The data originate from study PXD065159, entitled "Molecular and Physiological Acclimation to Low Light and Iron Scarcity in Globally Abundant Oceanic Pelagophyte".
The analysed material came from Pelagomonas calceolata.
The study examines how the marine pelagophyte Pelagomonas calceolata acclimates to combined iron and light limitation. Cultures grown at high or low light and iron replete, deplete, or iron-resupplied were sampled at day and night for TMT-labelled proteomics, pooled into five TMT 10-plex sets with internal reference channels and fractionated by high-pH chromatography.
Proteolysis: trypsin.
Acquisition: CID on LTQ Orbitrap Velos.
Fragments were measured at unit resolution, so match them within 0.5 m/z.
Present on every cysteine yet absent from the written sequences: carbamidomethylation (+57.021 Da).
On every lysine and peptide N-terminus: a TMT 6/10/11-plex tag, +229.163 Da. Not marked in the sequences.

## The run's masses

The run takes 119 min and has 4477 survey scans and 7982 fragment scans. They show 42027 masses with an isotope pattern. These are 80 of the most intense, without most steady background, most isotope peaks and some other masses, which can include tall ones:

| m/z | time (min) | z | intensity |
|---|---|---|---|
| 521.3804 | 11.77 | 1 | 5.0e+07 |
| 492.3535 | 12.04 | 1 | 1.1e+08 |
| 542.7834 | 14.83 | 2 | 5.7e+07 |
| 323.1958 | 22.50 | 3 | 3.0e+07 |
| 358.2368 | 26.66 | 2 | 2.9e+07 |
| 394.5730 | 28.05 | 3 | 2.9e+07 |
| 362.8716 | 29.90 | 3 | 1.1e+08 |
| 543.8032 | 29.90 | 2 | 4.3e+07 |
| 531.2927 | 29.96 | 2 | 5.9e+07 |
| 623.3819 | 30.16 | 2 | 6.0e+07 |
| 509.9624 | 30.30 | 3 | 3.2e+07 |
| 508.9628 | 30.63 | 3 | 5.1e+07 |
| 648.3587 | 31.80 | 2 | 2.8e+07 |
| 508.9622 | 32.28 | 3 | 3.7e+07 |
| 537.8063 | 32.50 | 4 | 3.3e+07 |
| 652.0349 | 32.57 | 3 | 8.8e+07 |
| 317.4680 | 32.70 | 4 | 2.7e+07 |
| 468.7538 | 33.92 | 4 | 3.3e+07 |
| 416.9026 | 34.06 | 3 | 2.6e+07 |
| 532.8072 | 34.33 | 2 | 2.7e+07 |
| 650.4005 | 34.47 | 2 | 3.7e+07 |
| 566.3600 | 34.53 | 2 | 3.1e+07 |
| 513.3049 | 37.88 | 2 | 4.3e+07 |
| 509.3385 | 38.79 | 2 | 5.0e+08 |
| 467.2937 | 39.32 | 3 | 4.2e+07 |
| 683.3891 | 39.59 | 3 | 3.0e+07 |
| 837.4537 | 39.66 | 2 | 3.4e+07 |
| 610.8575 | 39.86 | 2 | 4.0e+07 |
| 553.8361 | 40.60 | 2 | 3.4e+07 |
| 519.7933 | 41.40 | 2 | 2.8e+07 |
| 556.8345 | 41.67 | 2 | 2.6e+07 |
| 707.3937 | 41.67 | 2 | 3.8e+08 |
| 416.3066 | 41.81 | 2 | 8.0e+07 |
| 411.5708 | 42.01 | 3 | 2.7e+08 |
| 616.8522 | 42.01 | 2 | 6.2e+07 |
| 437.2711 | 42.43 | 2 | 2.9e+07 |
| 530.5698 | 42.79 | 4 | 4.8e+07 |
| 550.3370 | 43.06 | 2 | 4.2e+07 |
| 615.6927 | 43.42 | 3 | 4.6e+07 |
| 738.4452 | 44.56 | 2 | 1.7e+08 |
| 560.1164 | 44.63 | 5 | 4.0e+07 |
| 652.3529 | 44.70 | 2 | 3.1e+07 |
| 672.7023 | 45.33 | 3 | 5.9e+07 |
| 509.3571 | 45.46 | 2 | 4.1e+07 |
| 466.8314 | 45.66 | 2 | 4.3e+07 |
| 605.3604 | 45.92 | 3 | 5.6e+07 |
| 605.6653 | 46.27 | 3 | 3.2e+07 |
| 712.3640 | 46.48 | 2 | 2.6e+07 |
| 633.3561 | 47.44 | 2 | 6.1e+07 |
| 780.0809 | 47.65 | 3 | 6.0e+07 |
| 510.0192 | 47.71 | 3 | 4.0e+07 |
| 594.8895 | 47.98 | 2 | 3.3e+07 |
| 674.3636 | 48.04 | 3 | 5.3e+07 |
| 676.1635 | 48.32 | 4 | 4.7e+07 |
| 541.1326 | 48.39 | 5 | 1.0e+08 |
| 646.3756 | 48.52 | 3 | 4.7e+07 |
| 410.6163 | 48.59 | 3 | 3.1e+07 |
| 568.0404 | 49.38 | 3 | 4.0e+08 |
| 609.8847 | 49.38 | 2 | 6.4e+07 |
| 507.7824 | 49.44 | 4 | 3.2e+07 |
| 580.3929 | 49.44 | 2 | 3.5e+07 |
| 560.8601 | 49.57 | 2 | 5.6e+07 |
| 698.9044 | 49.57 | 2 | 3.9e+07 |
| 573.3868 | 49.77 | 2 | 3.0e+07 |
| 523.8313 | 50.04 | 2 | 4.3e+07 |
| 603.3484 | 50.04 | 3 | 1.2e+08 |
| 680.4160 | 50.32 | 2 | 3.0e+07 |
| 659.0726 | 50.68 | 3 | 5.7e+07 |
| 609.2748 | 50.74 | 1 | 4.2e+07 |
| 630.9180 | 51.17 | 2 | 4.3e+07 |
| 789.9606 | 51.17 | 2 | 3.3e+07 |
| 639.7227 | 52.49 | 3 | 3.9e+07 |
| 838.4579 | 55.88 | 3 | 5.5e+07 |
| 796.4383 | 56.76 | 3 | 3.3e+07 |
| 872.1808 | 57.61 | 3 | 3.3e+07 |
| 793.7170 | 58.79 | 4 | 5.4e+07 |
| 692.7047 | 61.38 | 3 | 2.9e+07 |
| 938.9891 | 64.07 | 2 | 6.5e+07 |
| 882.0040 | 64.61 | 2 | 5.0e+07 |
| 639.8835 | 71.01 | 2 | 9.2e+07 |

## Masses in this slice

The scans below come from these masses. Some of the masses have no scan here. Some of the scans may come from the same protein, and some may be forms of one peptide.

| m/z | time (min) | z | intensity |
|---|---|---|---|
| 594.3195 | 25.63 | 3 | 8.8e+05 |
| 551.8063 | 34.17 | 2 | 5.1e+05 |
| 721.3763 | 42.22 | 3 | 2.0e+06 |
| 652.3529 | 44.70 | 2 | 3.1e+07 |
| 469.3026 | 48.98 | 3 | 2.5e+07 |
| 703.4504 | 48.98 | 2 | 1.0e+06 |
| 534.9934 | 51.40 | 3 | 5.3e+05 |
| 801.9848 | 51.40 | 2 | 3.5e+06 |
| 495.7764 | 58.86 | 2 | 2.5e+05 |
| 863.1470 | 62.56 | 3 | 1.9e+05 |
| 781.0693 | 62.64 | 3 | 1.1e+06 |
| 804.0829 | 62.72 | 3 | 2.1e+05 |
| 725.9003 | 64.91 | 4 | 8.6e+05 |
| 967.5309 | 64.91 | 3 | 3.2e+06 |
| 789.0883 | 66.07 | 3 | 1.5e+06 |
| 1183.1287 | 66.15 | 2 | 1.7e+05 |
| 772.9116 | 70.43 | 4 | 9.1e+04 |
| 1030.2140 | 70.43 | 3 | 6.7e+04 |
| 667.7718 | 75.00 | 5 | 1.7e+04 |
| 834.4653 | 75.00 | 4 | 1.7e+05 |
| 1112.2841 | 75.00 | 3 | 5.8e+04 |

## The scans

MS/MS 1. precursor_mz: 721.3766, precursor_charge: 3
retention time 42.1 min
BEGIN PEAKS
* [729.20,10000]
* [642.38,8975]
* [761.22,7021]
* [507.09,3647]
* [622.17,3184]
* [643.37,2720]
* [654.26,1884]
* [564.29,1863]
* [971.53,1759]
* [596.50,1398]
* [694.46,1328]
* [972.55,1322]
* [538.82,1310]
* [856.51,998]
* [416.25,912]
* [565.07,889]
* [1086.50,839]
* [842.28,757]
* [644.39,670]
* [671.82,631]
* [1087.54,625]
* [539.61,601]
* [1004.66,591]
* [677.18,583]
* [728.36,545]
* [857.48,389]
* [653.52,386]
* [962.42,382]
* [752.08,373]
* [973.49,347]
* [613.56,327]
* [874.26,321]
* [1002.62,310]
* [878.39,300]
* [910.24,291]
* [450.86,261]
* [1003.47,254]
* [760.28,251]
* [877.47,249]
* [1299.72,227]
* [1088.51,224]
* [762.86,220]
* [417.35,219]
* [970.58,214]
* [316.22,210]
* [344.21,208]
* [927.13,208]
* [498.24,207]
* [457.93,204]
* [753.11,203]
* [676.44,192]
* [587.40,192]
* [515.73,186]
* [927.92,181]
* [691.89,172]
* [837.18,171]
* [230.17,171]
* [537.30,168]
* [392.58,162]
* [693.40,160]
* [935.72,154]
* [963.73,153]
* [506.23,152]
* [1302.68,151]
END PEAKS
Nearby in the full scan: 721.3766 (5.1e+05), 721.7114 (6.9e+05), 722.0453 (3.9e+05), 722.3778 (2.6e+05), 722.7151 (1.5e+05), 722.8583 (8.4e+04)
Annotated peaks:
* 316.22 = a1
* 344.21 = b1
* 416.25 = y4
* 417.35 = y4 13C
* 538.82 = b5^2
* 596.50 = b6^2
* 642.38 = y6
* 643.37 = y6 13C
* 654.26 = b7^2
* 694.46 = b8-H2O^2
* 752.08 = b9-H2O^2
* 761.22 = b9^2
* 856.51 = y8
* 857.48 = y8 13C
* 910.24 = y14^2
* 971.53 = y9
* 972.55 = y9 13C
* 1086.50 = y10
* 1087.54 = y10 13C
Best candidate: NM(ox)KLDDDVDPEAVAR 0.90
Source protein: Cell division cycle protein 48 (PECAL_2P16270, A0A8J2WV58)

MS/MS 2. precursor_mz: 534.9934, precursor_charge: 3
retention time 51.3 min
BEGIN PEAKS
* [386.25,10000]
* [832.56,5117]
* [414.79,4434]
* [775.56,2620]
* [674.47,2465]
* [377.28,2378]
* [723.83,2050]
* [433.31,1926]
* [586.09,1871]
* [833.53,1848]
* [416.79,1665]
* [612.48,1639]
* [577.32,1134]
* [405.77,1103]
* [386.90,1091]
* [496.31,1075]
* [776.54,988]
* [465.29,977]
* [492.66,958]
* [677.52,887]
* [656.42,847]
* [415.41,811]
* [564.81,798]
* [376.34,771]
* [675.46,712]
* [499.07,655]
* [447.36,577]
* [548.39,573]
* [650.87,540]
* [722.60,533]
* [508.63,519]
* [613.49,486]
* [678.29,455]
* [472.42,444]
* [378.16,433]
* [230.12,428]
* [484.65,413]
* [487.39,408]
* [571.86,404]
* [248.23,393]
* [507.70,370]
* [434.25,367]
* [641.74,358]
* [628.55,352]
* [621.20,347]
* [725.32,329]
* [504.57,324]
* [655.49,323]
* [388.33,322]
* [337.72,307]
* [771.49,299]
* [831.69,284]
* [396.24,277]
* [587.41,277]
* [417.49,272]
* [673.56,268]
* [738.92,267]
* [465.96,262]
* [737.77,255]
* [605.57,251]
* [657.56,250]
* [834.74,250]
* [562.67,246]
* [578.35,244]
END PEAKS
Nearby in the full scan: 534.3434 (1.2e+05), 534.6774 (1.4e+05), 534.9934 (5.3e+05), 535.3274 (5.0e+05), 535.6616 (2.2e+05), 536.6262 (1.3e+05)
Annotated peaks:
* 376.34 = y1
* 377.28 = y6-H2O^2
* 386.25 = y6^2 or b2
* 405.77 = y7-H2O^2
* 414.79 = y7^2
* 416.79 = b6^2
* 433.31 = y2
* 434.25 = y2 13C
* 465.29 = b7^2
* 496.31 = y8^2
* 577.32 = y4
* 578.35 = y4 13C
* 586.09 = b10^2
* 612.48 = b4
* 613.49 = b4 13C
* 656.42 = y5-H2O
* 657.56 = y5-H2O 13C
* 674.47 = y5
* 675.46 = y5 13C
* 771.49 = y6
* 775.56 = b5
* 776.54 = b5 13C
* 832.56 = b6
* 833.53 = b6 13C
Best candidate: GVLLYGPPGSGK 0.99
Source protein: Cell division cycle protein 48 (PECAL_2P16270, A0A8J2WV58)

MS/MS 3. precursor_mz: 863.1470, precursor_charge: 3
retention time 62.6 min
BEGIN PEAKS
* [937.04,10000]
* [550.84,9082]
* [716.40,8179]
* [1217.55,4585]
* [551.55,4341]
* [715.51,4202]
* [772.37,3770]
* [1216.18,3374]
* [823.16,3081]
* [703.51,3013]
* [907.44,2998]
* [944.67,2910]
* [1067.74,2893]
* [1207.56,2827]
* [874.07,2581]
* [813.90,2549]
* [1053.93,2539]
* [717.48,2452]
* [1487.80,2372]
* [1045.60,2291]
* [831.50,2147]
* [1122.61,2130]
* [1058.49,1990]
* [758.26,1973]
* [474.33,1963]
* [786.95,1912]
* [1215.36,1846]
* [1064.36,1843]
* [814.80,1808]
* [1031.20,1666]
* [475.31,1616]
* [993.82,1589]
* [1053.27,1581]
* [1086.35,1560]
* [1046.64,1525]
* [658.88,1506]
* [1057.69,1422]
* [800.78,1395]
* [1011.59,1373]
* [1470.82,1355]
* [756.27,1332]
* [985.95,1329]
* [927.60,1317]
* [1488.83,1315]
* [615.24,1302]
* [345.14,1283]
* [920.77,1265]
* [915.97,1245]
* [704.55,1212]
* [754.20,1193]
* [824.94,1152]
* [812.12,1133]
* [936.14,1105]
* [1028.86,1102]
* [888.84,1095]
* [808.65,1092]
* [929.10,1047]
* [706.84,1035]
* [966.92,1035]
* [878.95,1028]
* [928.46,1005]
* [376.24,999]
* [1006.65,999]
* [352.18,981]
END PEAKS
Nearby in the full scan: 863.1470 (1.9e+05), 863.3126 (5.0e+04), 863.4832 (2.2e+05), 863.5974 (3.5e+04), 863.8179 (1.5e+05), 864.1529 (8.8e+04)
Annotated peaks:
* 345.14 = b1
* 474.33 = y4
* 550.84 = b6^2
* 715.51 = b9^2
* 716.40 = y6
* 717.48 = y6 13C
* 772.37 = b10^2
* 831.50 = y7
* 878.95 = b12^2
* 927.60 = b13-H2O^2 or y8-NH3
* 944.67 = y8
* 1045.60 = y9
* 1046.64 = y9 13C
* 1057.69 = b15^2
* 1086.35 = b16^2
* 1470.82 = y13-NH3
* 1487.80 = y13
* 1488.83 = y13 13C
Best candidate: DLLKGDQSNLTIDLEGLER 0.99
Source protein: J domain-containing protein (PECAL_4P15450, A0A8J2SKV2)

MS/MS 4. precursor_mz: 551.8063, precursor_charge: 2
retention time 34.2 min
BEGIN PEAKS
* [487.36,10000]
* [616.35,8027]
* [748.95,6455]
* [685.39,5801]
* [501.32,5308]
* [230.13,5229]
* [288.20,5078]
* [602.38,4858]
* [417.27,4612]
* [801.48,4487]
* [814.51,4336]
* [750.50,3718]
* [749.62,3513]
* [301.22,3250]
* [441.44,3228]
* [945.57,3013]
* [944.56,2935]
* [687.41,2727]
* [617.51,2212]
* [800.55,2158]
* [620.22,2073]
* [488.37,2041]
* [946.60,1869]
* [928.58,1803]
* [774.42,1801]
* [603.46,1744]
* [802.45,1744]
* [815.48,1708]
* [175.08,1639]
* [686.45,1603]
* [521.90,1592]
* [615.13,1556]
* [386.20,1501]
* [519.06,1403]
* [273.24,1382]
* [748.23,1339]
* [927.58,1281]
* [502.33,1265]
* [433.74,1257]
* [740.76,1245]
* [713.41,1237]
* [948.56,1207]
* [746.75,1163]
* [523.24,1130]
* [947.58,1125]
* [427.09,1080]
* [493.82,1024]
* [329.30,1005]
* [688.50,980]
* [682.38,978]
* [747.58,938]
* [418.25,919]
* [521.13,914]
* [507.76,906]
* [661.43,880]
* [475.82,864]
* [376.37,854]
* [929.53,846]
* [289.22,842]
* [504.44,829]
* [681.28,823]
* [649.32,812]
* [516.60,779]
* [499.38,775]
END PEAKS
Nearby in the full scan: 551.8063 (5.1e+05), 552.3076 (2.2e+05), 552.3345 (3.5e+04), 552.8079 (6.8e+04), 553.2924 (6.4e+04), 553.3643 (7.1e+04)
Annotated peaks:
* 175.08 = y1
* 301.22 = a1
* 329.30 = b1
* 386.20 = b2
* 487.36 = y4
* 488.37 = y4 13C
* 501.32 = b3
* 502.33 = b3 13C
* 602.38 = y5
* 603.46 = y5 13C
* 616.35 = b4
* 617.51 = b4 13C
* 687.41 = b5
* 688.50 = b5 13C
* 774.42 = y7
* 800.55 = b6
* 928.58 = b7
* 929.53 = b7 13C
Best candidate: VGDDALQR 0.80; alternatively AAEDAAVAR 0.05
The fragments do not clearly separate these candidates.
Source protein: UBC core domain-containing protein (PECAL_2P19760, A0A8J2SJ00), if the peptide is right

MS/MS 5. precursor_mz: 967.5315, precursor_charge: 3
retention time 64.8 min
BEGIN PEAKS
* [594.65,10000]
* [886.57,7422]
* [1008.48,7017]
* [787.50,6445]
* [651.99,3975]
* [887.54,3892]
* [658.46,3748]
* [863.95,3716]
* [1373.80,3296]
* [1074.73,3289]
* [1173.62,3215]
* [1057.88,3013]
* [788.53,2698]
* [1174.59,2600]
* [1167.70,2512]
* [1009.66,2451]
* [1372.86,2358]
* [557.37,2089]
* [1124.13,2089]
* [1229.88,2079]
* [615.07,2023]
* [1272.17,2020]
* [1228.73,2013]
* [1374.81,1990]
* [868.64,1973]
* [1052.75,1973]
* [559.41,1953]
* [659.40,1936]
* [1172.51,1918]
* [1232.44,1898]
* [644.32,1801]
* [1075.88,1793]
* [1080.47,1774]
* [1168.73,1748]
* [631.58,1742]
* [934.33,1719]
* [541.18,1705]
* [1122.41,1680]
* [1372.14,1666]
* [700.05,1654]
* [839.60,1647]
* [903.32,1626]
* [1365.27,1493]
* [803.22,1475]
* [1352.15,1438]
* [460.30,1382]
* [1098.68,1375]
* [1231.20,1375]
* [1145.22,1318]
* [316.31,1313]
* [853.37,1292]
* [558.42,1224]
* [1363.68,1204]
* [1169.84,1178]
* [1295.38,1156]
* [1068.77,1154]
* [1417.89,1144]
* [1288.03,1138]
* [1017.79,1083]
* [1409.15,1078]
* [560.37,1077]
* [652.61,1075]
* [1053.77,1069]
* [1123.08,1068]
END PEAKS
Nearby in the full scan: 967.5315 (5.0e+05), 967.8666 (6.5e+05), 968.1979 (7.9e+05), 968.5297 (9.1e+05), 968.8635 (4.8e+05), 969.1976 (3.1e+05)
Annotated peaks:
* 316.31 = y3^2
* 460.30 = b2
* 559.41 = b3
* 594.65 = y9^2
* 631.58 = y3
* 651.99 = y10^2
* 658.46 = b4
* 659.40 = b4 13C
* 787.50 = b5
* 788.53 = b5 13C
* 853.37 = y13^2
* 868.64 = b6-H2O
* 886.57 = b6
* 887.54 = b6 13C
* 1008.48 = y16^2
* 1017.79 = y7
* 1057.88 = y17^2
* 1074.73 = y8
* 1075.88 = y8 13C
* 1122.41 = y18^2
* 1272.17 = y21^2
* 1363.68 = b21^2
* 1417.89 = y11
Best candidate: ETVVEVPNVTWDDIGGLTDVKR 0.99
Source protein: Cell division cycle protein 48 (PECAL_2P16270, A0A8J2WV58)

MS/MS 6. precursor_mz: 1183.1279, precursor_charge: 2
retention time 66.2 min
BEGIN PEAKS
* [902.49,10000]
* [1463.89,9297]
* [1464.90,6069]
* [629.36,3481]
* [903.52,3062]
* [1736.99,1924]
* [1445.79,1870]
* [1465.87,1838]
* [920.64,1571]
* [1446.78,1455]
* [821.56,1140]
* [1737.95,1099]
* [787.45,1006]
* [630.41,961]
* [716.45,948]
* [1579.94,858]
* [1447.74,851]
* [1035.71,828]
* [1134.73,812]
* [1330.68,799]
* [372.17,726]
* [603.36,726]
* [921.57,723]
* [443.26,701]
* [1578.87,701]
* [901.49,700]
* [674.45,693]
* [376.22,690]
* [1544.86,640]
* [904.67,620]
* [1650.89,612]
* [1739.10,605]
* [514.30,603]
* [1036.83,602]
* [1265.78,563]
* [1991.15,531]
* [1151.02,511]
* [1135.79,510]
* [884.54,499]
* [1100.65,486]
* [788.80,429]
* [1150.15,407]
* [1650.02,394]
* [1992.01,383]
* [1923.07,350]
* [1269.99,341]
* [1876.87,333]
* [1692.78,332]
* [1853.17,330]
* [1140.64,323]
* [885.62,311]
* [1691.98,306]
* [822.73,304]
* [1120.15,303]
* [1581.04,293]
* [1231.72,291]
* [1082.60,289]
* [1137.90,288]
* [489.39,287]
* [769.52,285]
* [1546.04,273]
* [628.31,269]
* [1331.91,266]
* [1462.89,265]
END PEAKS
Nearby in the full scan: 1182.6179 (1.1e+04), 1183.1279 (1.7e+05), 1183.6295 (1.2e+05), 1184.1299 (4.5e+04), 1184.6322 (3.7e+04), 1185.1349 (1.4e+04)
Annotated peaks:
* 372.17 = b2
* 376.22 = y1
* 443.26 = b3
* 489.39 = y2
* 514.30 = b4
* 603.36 = y3
* 629.36 = b5
* 630.41 = b5 13C
* 674.45 = y4
* 716.45 = b6
* 769.52 = b7-H2O
* 787.45 = b7
* 821.56 = y5
* 822.73 = y5 13C
* 884.54 = b8-H2O
* 885.62 = b8-H2O 13C
* 902.49 = b8
* 903.52 = b8 13C
* 920.64 = y6
* 921.57 = y6 13C
* 1035.71 = y7
* 1036.83 = y7 13C
* 1082.60 = b10-H2O
* 1100.65 = b10
* 1134.73 = y8
* 1135.79 = y8 13C
* 1231.72 = b11
* 1265.78 = y9
* 1330.68 = b12
* 1445.79 = b13
* 1446.78 = b13 13C
* 1463.89 = y11
* 1464.90 = y11 13C
* 1544.86 = b14
* 1546.04 = b14 13C
* 1578.87 = y12
* 1579.94 = y12 13C
* 1650.02 = y13
* 1691.98 = b15
* 1692.78 = b15 13C
* 1736.99 = y14
* 1737.95 = y14 13C
* 1876.87 = b17
* 1923.07 = y16
Best candidate: AAAADSADPTMVDVFANIK 0.99
Source protein: Spondin domain-containing protein (PECAL_3P27620, A0A8J2SRF1)

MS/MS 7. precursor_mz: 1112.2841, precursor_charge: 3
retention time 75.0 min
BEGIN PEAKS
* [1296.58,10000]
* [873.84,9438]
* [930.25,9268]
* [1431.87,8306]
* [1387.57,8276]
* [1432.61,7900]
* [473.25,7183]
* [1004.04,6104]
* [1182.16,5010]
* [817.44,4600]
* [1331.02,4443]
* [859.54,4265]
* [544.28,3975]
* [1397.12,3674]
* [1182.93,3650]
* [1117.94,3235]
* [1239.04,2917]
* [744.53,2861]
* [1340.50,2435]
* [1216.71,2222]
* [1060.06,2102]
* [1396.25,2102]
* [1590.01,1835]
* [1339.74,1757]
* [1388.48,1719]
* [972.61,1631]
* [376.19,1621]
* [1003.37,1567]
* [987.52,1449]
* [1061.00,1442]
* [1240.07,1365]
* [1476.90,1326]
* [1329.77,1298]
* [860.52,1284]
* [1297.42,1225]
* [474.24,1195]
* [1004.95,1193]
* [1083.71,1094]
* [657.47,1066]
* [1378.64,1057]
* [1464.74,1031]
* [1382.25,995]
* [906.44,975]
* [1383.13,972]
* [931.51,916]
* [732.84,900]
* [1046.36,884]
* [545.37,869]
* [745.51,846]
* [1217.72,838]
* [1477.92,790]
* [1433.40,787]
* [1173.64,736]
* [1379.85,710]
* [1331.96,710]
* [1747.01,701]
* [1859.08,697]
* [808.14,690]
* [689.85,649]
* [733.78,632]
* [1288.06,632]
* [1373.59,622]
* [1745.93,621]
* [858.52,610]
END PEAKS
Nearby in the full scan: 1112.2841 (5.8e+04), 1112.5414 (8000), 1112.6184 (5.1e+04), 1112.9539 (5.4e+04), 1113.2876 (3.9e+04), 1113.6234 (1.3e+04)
Annotated peaks:
* 376.19 = y1
* 473.25 = y2
* 474.24 = y2 13C
* 544.28 = y3
* 545.37 = y3 13C
* 657.47 = y4
* 689.85 = b8^2
* 732.84 = b9^2
* 744.53 = y5
* 745.51 = y5 13C
* 859.54 = y6
* 860.52 = y6 13C
* 873.84 = b12^2
* 906.44 = b6
* 930.25 = b13^2
* 972.61 = y7
* 1004.04 = b14^2
* 1060.06 = b15^2
* 1083.71 = y8-H2O
* 1117.94 = b16^2
* 1182.16 = b17^2
* 1216.71 = y9
* 1217.72 = y9 13C
* 1239.04 = b18^2
* 1296.58 = b19^2
* 1329.77 = y10
* 1331.02 = b20-H2O^2
* 1339.74 = b20^2
* 1396.25 = b21^2
* 1431.87 = b22^2
* 1464.74 = b9
* 1476.90 = y11
* 1477.92 = y11 13C
* 1590.01 = y12
* 1745.93 = b12
* 1747.01 = b12 13C
* 1859.08 = b13
Best candidate: AFEEAEKNSPAIIFIDEIDSIAPK 0.99
Source protein: Cell division cycle protein 48 (PECAL_2P16270, A0A8J2WV58)

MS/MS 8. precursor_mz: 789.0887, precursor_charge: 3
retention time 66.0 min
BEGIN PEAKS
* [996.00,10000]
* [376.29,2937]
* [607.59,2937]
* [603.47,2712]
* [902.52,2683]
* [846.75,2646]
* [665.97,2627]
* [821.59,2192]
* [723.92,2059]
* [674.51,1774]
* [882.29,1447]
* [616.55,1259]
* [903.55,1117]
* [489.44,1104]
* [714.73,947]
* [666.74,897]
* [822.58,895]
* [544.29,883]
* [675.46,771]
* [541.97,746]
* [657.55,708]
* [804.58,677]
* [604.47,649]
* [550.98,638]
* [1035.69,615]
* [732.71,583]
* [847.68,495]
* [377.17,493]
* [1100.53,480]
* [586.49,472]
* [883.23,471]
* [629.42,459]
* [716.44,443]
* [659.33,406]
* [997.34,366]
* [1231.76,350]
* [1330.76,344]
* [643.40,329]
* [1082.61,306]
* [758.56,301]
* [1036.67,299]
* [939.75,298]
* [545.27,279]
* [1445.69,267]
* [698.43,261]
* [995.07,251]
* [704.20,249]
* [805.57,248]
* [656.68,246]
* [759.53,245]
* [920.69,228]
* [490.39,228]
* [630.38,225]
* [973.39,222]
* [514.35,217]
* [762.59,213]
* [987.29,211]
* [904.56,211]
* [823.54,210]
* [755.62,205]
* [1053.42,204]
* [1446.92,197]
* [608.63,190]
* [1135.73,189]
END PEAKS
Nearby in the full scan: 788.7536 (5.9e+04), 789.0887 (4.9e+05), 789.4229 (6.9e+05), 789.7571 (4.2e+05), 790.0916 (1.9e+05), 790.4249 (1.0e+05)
The same neutral mass as scan 6, at another charge and at about the same time. Shared peaks include that scan's b13, y1, y2, y3, y4, y5, y6 and y7.
Annotated peaks:
* 376.29 = y1
* 377.17 = y1 13C
* 489.44 = y2
* 490.39 = y2 13C
* 514.35 = b4
* 541.97 = b10-H2O^2
* 550.98 = b10^2
* 586.49 = y3-NH3
* 603.47 = y3
* 604.47 = y3 13C
* 607.59 = b11-H2O^2
* 616.55 = b11^2
* 629.42 = b5
* 630.38 = b5 13C
* 665.97 = b12^2
* 674.51 = y4
* 675.46 = y4 13C
* 698.43 = b6-H2O
* 716.44 = b6
* 732.71 = y11^2
* 804.58 = y5-NH3
* 805.57 = y5-NH3 13C
* 821.59 = y5
* 822.58 = y5 13C
* 846.75 = b15^2
* 882.29 = b16^2
* 902.52 = b8
* 903.55 = b8 13C
* 920.69 = y6
* 1035.69 = y7
* 1036.67 = y7 13C
* 1082.61 = b10-H2O
* 1100.53 = b10
* 1231.76 = b11
* 1330.76 = b12
* 1445.69 = b13
Best candidate: AAAADSADPTMVDVFANIK 0.99
Source protein: Spondin domain-containing protein (PECAL_3P27620, A0A8J2SRF1)

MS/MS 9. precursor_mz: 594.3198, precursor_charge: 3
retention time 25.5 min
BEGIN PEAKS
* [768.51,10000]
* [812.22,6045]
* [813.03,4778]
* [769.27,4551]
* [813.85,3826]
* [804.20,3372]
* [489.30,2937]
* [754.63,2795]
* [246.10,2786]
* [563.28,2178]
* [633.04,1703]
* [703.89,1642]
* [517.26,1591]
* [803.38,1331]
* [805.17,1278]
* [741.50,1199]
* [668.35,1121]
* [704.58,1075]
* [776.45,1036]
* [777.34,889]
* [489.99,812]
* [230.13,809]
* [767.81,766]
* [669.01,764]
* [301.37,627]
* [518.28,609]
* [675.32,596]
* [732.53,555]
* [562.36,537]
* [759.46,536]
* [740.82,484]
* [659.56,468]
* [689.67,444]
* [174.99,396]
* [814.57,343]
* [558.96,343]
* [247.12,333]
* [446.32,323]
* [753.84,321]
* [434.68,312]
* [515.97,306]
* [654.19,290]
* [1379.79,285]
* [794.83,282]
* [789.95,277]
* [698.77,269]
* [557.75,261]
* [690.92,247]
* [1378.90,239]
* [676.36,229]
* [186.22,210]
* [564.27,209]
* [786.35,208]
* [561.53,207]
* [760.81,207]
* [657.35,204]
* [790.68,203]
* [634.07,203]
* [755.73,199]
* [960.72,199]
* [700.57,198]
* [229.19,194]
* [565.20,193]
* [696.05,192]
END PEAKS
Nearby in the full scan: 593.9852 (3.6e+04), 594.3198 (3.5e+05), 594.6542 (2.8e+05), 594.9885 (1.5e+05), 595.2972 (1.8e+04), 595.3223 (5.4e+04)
Annotated peaks:
* 174.99 = y1
* 246.10 = y2
* 489.30 = y7^2 or a3
* 489.99 = b8^2
* 517.26 = b3
* 518.28 = b3 13C
* 633.04 = y10^2
* 657.35 = b5-H2O
* 668.35 = b9^2
* 675.32 = b5
* 676.36 = b5 13C
* 703.89 = b10^2
* 740.82 = y12^2
* 759.46 = b11-H2O^2
* 768.51 = b11^2
* 794.83 = b12-H2O^2
* 803.38 = y5
* 804.20 = b12^2 or b6
Best candidate: ASEASESSKAEAR 0.99
Source protein: Uncharacterized protein (PECAL_3P08620, A0A8J2WYD9)

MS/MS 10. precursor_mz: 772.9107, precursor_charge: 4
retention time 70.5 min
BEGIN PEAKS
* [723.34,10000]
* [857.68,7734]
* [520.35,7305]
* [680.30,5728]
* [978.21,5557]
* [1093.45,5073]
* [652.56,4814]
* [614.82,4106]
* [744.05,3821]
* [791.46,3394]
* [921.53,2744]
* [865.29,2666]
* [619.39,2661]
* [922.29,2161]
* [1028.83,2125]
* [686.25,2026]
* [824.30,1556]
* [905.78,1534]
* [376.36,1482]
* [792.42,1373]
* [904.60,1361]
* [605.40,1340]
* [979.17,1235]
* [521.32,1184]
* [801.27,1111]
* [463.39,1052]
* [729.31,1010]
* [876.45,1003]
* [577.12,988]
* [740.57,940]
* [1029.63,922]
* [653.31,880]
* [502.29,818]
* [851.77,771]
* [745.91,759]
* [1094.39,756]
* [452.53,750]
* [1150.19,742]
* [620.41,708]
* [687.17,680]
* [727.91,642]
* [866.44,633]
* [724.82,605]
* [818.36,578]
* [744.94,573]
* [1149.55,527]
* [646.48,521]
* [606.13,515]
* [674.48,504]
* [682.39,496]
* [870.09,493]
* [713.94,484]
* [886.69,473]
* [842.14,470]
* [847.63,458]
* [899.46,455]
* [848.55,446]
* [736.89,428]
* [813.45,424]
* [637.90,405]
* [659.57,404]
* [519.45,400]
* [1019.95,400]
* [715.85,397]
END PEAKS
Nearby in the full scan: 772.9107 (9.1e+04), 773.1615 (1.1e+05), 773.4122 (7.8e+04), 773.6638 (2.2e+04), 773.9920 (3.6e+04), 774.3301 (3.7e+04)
Annotated peaks:
* 376.36 = y1
* 463.39 = y2
* 502.29 = y3-H2O or b11^2
* 520.35 = y3
* 521.32 = y3 13C
* 619.39 = y4
* 620.41 = y4 13C
* 637.90 = b13^2
* 729.31 = b7-H2O
* 744.05 = b15^2
* 791.46 = y6
* 792.42 = y6 13C
* 801.27 = b16^2
* 865.29 = b17^2
* 904.60 = y7
* 921.53 = b18^2
* 978.21 = b19^2
* 1028.83 = b20^2
* 1093.45 = b21^2
* 1149.55 = b22^2
Best candidate: GGSSGDGGGAADRVINQILTEIDGVGSK 0.99
Source protein: Cell division cycle protein 48 (PECAL_2P16270, A0A8J2WV58)

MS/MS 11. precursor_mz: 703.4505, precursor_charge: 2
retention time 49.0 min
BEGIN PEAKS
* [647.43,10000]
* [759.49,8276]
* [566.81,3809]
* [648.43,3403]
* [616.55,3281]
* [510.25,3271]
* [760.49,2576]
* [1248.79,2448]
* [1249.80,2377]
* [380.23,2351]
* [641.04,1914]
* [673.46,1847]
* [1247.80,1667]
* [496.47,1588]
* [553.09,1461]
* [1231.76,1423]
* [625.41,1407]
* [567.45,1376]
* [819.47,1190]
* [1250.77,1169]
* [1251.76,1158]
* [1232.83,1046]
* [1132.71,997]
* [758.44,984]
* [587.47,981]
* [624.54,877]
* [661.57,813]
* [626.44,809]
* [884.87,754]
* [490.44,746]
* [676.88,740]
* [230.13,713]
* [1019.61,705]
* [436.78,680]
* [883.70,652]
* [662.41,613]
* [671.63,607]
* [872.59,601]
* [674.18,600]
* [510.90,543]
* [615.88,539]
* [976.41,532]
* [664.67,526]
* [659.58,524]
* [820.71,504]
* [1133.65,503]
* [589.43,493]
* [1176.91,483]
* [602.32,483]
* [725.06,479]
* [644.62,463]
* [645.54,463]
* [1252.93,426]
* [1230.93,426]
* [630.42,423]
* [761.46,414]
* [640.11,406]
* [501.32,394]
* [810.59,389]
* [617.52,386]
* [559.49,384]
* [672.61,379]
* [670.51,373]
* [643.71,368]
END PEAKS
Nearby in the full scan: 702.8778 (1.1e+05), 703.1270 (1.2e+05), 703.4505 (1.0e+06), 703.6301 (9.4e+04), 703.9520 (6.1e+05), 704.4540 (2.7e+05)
Annotated peaks:
* 510.25 = b5^2
* 559.49 = a1
* 566.81 = b6^2
* 587.47 = b1
* 616.55 = a2
* 630.42 = y5-NH3
* 647.43 = y5
* 648.43 = y5 13C
* 759.49 = b3
* 760.49 = b3 13C
* 819.47 = y7
* 872.59 = b4
* 1019.61 = b5
* 1132.71 = b6
* 1133.65 = b6 13C
* 1231.76 = b7
* 1232.83 = b7 13C
Best candidate: KGDLFLVR 0.99
Source protein: Cell division cycle protein 48 (PECAL_2P16270, A0A8J2WV58)

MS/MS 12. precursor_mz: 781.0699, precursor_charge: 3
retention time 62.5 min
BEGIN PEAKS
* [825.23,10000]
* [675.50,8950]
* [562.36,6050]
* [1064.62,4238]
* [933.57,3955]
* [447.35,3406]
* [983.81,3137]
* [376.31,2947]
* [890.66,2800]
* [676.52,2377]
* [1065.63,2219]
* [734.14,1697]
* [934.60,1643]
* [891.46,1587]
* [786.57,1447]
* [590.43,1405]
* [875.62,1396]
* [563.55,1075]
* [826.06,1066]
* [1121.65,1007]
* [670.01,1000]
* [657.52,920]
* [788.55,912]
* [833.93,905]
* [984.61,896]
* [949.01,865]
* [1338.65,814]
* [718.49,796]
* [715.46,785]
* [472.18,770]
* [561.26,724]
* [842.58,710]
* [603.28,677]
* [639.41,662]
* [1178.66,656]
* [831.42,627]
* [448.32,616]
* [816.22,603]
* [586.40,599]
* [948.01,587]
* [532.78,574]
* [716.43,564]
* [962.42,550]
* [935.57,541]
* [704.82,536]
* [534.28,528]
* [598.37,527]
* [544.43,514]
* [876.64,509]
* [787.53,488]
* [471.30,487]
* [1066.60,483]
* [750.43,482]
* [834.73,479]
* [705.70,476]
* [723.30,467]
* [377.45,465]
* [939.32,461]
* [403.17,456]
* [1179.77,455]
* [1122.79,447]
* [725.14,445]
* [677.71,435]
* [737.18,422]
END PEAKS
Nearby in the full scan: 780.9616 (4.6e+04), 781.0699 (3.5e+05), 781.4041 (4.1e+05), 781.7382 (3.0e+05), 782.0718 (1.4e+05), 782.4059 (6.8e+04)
Annotated peaks:
* 376.31 = y1
* 377.45 = y1 13C
* 447.35 = y2
* 448.32 = y2 13C
* 471.30 = b2
* 544.43 = y3-H2O
* 561.26 = b8^2
* 562.36 = y3
* 563.55 = y3 13C
* 586.40 = b3
* 639.41 = y10^2
* 657.52 = y4-H2O
* 670.01 = b10^2
* 675.50 = y4
* 676.52 = y4 13C
* 715.46 = b4
* 734.14 = b11^2
* 786.57 = b5
* 787.53 = b5 13C
* 788.55 = y5
* 825.23 = b13-H2O^2
* 833.93 = b13^2
* 875.62 = y6
* 876.64 = y6 13C
* 890.66 = b14^2
* 933.57 = b6
* 934.60 = b6 13C
* 948.01 = b15^2
* 983.81 = b16^2
* 1064.62 = b7
* 1065.63 = b7 13C
* 1121.65 = b8
* 1122.79 = b8 13C
* 1178.66 = b9
* 1179.77 = b9 13C
* 1338.65 = b10
Best candidate: QLDEAFMGGCQSILDAK 0.99
Source protein: Uncharacterized protein (PCAL00307_LOCUS8943, A0A7S3ZTI5)

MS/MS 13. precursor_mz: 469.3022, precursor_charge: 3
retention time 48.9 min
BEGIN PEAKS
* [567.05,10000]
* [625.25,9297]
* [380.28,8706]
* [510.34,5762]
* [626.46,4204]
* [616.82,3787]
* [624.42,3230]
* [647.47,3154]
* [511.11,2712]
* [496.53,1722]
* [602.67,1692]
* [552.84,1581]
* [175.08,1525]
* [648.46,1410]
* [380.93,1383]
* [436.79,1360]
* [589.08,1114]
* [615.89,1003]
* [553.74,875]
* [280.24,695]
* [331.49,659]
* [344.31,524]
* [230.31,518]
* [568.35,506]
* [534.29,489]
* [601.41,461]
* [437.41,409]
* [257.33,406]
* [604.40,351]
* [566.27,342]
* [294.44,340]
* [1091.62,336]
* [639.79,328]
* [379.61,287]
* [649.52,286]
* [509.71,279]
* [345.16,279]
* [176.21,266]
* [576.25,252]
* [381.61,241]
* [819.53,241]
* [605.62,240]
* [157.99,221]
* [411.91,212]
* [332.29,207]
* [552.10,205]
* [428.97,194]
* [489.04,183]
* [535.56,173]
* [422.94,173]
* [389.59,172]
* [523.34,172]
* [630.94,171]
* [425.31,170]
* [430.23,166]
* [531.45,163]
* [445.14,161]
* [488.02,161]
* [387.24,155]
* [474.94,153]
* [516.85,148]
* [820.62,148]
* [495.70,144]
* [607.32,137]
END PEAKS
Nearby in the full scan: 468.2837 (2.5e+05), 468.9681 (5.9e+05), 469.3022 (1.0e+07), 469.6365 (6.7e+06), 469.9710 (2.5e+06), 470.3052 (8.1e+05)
Same neutral mass as scan 11, in a different charge state and at about the same time. The peaks in common include that scan's b5^2, b6^2, y5 and y7.
Annotated peaks:
* 157.99 = y1-NH3
* 175.08 = y1
* 294.44 = b1^2
* 380.28 = b3^2
* 381.61 = y6^2
* 436.79 = b4^2
* 510.34 = b5^2
* 534.29 = y4
* 567.05 = b6^2
* 616.82 = b7^2
* 647.47 = y5
* 648.46 = y5 13C
* 819.53 = y7
* 820.62 = y7 13C
Best candidate: KGDLFLVR 0.99
Source protein: Cell division cycle protein 48 (PECAL_2P16270, A0A8J2WV58)

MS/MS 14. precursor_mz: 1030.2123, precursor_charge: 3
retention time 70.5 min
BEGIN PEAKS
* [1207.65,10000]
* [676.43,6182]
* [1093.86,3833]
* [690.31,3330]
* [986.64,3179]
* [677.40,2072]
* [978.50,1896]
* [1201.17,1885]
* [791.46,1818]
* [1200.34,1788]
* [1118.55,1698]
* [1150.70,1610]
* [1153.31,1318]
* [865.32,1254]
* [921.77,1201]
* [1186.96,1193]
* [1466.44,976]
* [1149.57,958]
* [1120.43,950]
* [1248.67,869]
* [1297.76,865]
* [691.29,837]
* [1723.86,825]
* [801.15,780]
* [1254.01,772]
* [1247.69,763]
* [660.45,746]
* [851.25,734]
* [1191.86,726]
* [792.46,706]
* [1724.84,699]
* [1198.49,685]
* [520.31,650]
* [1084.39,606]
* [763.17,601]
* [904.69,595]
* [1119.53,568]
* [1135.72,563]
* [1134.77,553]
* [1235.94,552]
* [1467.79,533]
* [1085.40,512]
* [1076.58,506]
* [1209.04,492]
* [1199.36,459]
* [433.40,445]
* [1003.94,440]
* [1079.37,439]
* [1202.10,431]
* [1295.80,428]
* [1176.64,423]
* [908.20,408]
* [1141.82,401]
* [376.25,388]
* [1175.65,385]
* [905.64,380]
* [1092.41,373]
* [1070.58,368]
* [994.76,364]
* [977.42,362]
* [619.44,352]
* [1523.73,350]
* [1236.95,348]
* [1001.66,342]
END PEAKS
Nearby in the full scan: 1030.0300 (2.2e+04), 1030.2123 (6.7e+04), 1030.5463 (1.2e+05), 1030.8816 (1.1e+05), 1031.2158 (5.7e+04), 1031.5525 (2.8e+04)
Same neutral mass as scan 10, in a different charge state and at about the same time. Recurring here: that scan's b18^2, b19^2, b22^2, y1, y3, y4, y6 and y7.
Annotated peaks:
* 376.25 = y1
* 520.31 = y3
* 619.44 = y4
* 676.43 = y5
* 677.40 = y5 13C
* 690.31 = b6
* 691.29 = b6 13C
* 791.46 = y6
* 792.46 = y6 13C
* 801.15 = b16^2
* 865.32 = b17^2
* 904.69 = y7
* 905.64 = y7 13C
* 908.20 = y15^2
* 921.77 = b18^2
* 978.50 = b19^2
* 1079.37 = y18^2
* 1118.55 = b12
* 1119.53 = b12 13C
* 1149.57 = b22^2
* 1200.34 = y22^2
* 1235.94 = b24^2
* 1247.69 = y10
* 1248.67 = y23-H2O^2
Best candidate: GGSSGDGGGAADRVINQILTEIDGVGSK 0.99
Source protein: Cell division cycle protein 48 (PECAL_2P16270, A0A8J2WV58)

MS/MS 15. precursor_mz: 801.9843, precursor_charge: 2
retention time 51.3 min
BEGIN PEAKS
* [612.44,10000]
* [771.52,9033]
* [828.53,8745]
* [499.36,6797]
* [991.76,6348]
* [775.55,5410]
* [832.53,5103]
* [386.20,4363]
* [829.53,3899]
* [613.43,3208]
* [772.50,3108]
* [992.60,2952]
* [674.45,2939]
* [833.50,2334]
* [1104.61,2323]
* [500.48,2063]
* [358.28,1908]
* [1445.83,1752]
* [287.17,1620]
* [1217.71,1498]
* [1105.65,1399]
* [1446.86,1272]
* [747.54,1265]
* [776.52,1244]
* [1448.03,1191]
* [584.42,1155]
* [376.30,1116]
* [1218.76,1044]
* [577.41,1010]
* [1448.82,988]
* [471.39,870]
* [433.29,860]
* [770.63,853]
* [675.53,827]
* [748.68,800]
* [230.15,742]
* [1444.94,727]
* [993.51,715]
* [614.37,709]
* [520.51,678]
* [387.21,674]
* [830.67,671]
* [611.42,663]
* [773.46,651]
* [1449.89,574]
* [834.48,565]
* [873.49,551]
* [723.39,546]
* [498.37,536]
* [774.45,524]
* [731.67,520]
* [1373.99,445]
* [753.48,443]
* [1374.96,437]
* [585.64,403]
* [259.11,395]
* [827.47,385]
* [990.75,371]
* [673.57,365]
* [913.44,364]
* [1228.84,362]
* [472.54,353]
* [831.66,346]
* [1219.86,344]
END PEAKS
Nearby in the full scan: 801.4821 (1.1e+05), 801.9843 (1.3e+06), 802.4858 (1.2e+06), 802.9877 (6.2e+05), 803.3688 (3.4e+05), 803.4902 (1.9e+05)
Same neutral mass as scan 2, in a different charge state and at about the same time. Recurring here: scan 2's b4, b5, b6, y1, y2, y4, y5 and y6.
Annotated peaks:
* 259.11 = a1
* 287.17 = b1
* 358.28 = a2 or y1-H2O
* 376.30 = y1
* 386.20 = b2
* 387.21 = b2 13C
* 433.29 = y2
* 471.39 = a3
* 499.36 = b3
* 500.48 = b3 13C
* 520.51 = y3
* 577.41 = y4
* 584.42 = a4
* 612.44 = b4
* 613.43 = b4 13C
* 674.45 = y5
* 675.53 = y5 13C
* 747.54 = a5
* 753.48 = y6-H2O
* 771.52 = y6
* 772.50 = y6 13C
* 775.55 = b5
* 776.52 = b5 13C
* 828.53 = y7
* 829.53 = y7 13C
* 832.53 = b6
* 833.50 = b6 13C
* 991.76 = y8
* 992.60 = y8 13C
* 1104.61 = y9
* 1105.65 = y9 13C
* 1217.71 = y10
* 1218.76 = y10 13C
Best candidate: GVLLYGPPGSGK 0.99
Source protein: Cell division cycle protein 48 (PECAL_2P16270, A0A8J2WV58)

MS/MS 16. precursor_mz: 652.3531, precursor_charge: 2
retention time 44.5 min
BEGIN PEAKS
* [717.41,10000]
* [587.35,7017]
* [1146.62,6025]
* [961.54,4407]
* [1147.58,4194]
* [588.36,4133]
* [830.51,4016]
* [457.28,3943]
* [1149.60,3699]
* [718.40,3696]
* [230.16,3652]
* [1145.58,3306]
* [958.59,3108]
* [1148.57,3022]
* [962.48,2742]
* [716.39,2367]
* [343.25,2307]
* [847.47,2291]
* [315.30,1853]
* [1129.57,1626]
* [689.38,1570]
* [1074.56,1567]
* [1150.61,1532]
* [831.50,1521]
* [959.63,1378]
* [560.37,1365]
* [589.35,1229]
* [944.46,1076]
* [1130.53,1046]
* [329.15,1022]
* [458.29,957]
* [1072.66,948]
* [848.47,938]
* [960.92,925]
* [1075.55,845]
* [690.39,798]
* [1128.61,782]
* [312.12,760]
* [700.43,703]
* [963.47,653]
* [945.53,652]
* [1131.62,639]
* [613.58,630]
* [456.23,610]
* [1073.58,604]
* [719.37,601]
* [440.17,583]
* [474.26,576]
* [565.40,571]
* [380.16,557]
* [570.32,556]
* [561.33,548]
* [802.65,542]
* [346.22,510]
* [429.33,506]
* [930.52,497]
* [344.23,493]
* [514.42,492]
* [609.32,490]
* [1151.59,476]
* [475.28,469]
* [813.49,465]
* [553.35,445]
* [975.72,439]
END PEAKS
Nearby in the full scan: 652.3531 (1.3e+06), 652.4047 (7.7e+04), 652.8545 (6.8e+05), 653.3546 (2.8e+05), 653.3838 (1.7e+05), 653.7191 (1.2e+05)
Annotated peaks:
* 315.30 = a1
* 329.15 = y3-NH3
* 343.25 = b1
* 346.22 = y3
* 429.33 = a2
* 440.17 = b2-NH3
* 456.23 = y4-H2O
* 457.28 = b2
* 458.29 = b2 13C
* 474.26 = y4
* 560.37 = a3
* 587.35 = y5
* 689.38 = a4
* 700.43 = b4-NH3
* 716.39 = y6
* 717.41 = b4
* 718.40 = b4 13C
* 813.49 = b5-NH3
* 830.51 = b5
* 831.50 = b5 13C
* 847.47 = y7
* 848.47 = y7 13C
* 930.52 = a6
* 944.46 = y8-NH3
* 945.53 = y8-NH3 13C
* 958.59 = b6
* 959.63 = b6 13C
* 961.54 = y8
* 962.48 = y8 13C
* 1072.66 = b7
* 1073.58 = b7 13C
* 1129.57 = b8
* 1130.53 = b8 13C
Best candidate: LNMELQNGR 0.99
Source protein: Uncharacterized protein (PCAL00307_LOCUS7728, A0A7S3ZSM7)

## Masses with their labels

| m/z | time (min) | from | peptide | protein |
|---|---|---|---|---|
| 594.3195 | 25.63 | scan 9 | ASEASESSKAEAR | Uncharacterized protein (A0A8J2WYD9) |
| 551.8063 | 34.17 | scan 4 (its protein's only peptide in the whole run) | VGDDALQR (uncertain) | UBC core domain-containing protein (A0A8J2SJ00), if the peptide is right (rests on one peptide) |
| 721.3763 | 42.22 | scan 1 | NM(ox)KLDDDVDPEAVAR | Cell division cycle protein 48 (A0A8J2WV58) |
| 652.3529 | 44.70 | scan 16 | LNMELQNGR | Uncharacterized protein (A0A7S3ZSM7) |
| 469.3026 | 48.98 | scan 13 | KGDLFLVR | Cell division cycle protein 48 (A0A8J2WV58) |
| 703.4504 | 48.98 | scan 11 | KGDLFLVR | Cell division cycle protein 48 (A0A8J2WV58) |
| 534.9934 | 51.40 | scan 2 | GVLLYGPPGSGK | Cell division cycle protein 48 (A0A8J2WV58) |
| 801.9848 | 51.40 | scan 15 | GVLLYGPPGSGK | Cell division cycle protein 48 (A0A8J2WV58) |
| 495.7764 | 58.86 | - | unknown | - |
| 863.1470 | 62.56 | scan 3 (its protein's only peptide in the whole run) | DLLKGDQSNLTIDLEGLER | J domain-containing protein (A0A8J2SKV2) (rests on one peptide) |
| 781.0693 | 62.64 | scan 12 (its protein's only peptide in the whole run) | QLDEAFMGGCQSILDAK | Uncharacterized protein (A0A7S3ZTI5) (rests on one peptide) |
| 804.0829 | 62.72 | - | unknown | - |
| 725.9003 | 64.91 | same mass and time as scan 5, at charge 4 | ETVVEVPNVTWDDIGGLTDVKR | Cell division cycle protein 48 (A0A8J2WV58) |
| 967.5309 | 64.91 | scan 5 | ETVVEVPNVTWDDIGGLTDVKR | Cell division cycle protein 48 (A0A8J2WV58) |
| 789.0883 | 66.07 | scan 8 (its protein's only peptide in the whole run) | AAAADSADPTMVDVFANIK | Spondin domain-containing protein (A0A8J2SRF1) (rests on one peptide) |
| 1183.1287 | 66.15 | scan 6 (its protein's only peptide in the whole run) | AAAADSADPTMVDVFANIK | Spondin domain-containing protein (A0A8J2SRF1) (rests on one peptide) |
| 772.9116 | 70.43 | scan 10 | GGSSGDGGGAADRVINQILTEIDGVGSK | Cell division cycle protein 48 (A0A8J2WV58) |
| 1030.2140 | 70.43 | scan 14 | GGSSGDGGGAADRVINQILTEIDGVGSK | Cell division cycle protein 48 (A0A8J2WV58) |
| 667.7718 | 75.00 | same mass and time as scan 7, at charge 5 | AFEEAEKNSPAIIFIDEIDSIAPK | Cell division cycle protein 48 (A0A8J2WV58) |
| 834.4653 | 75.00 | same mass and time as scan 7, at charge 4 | AFEEAEKNSPAIIFIDEIDSIAPK | Cell division cycle protein 48 (A0A8J2WV58) |
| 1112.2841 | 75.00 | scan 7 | AFEEAEKNSPAIIFIDEIDSIAPK | Cell division cycle protein 48 (A0A8J2WV58) |

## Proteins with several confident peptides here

- Scans 1, 2, 5, 7, 10, 11, 13, 14 and 15: 6 peptides of Cell division cycle protein 48 (PECAL_2P16270, A0A8J2WV58). These scans cover residues 139-146, 230-241, 279-302, 377-391, 456-477 and 577-604 of its 799 residues.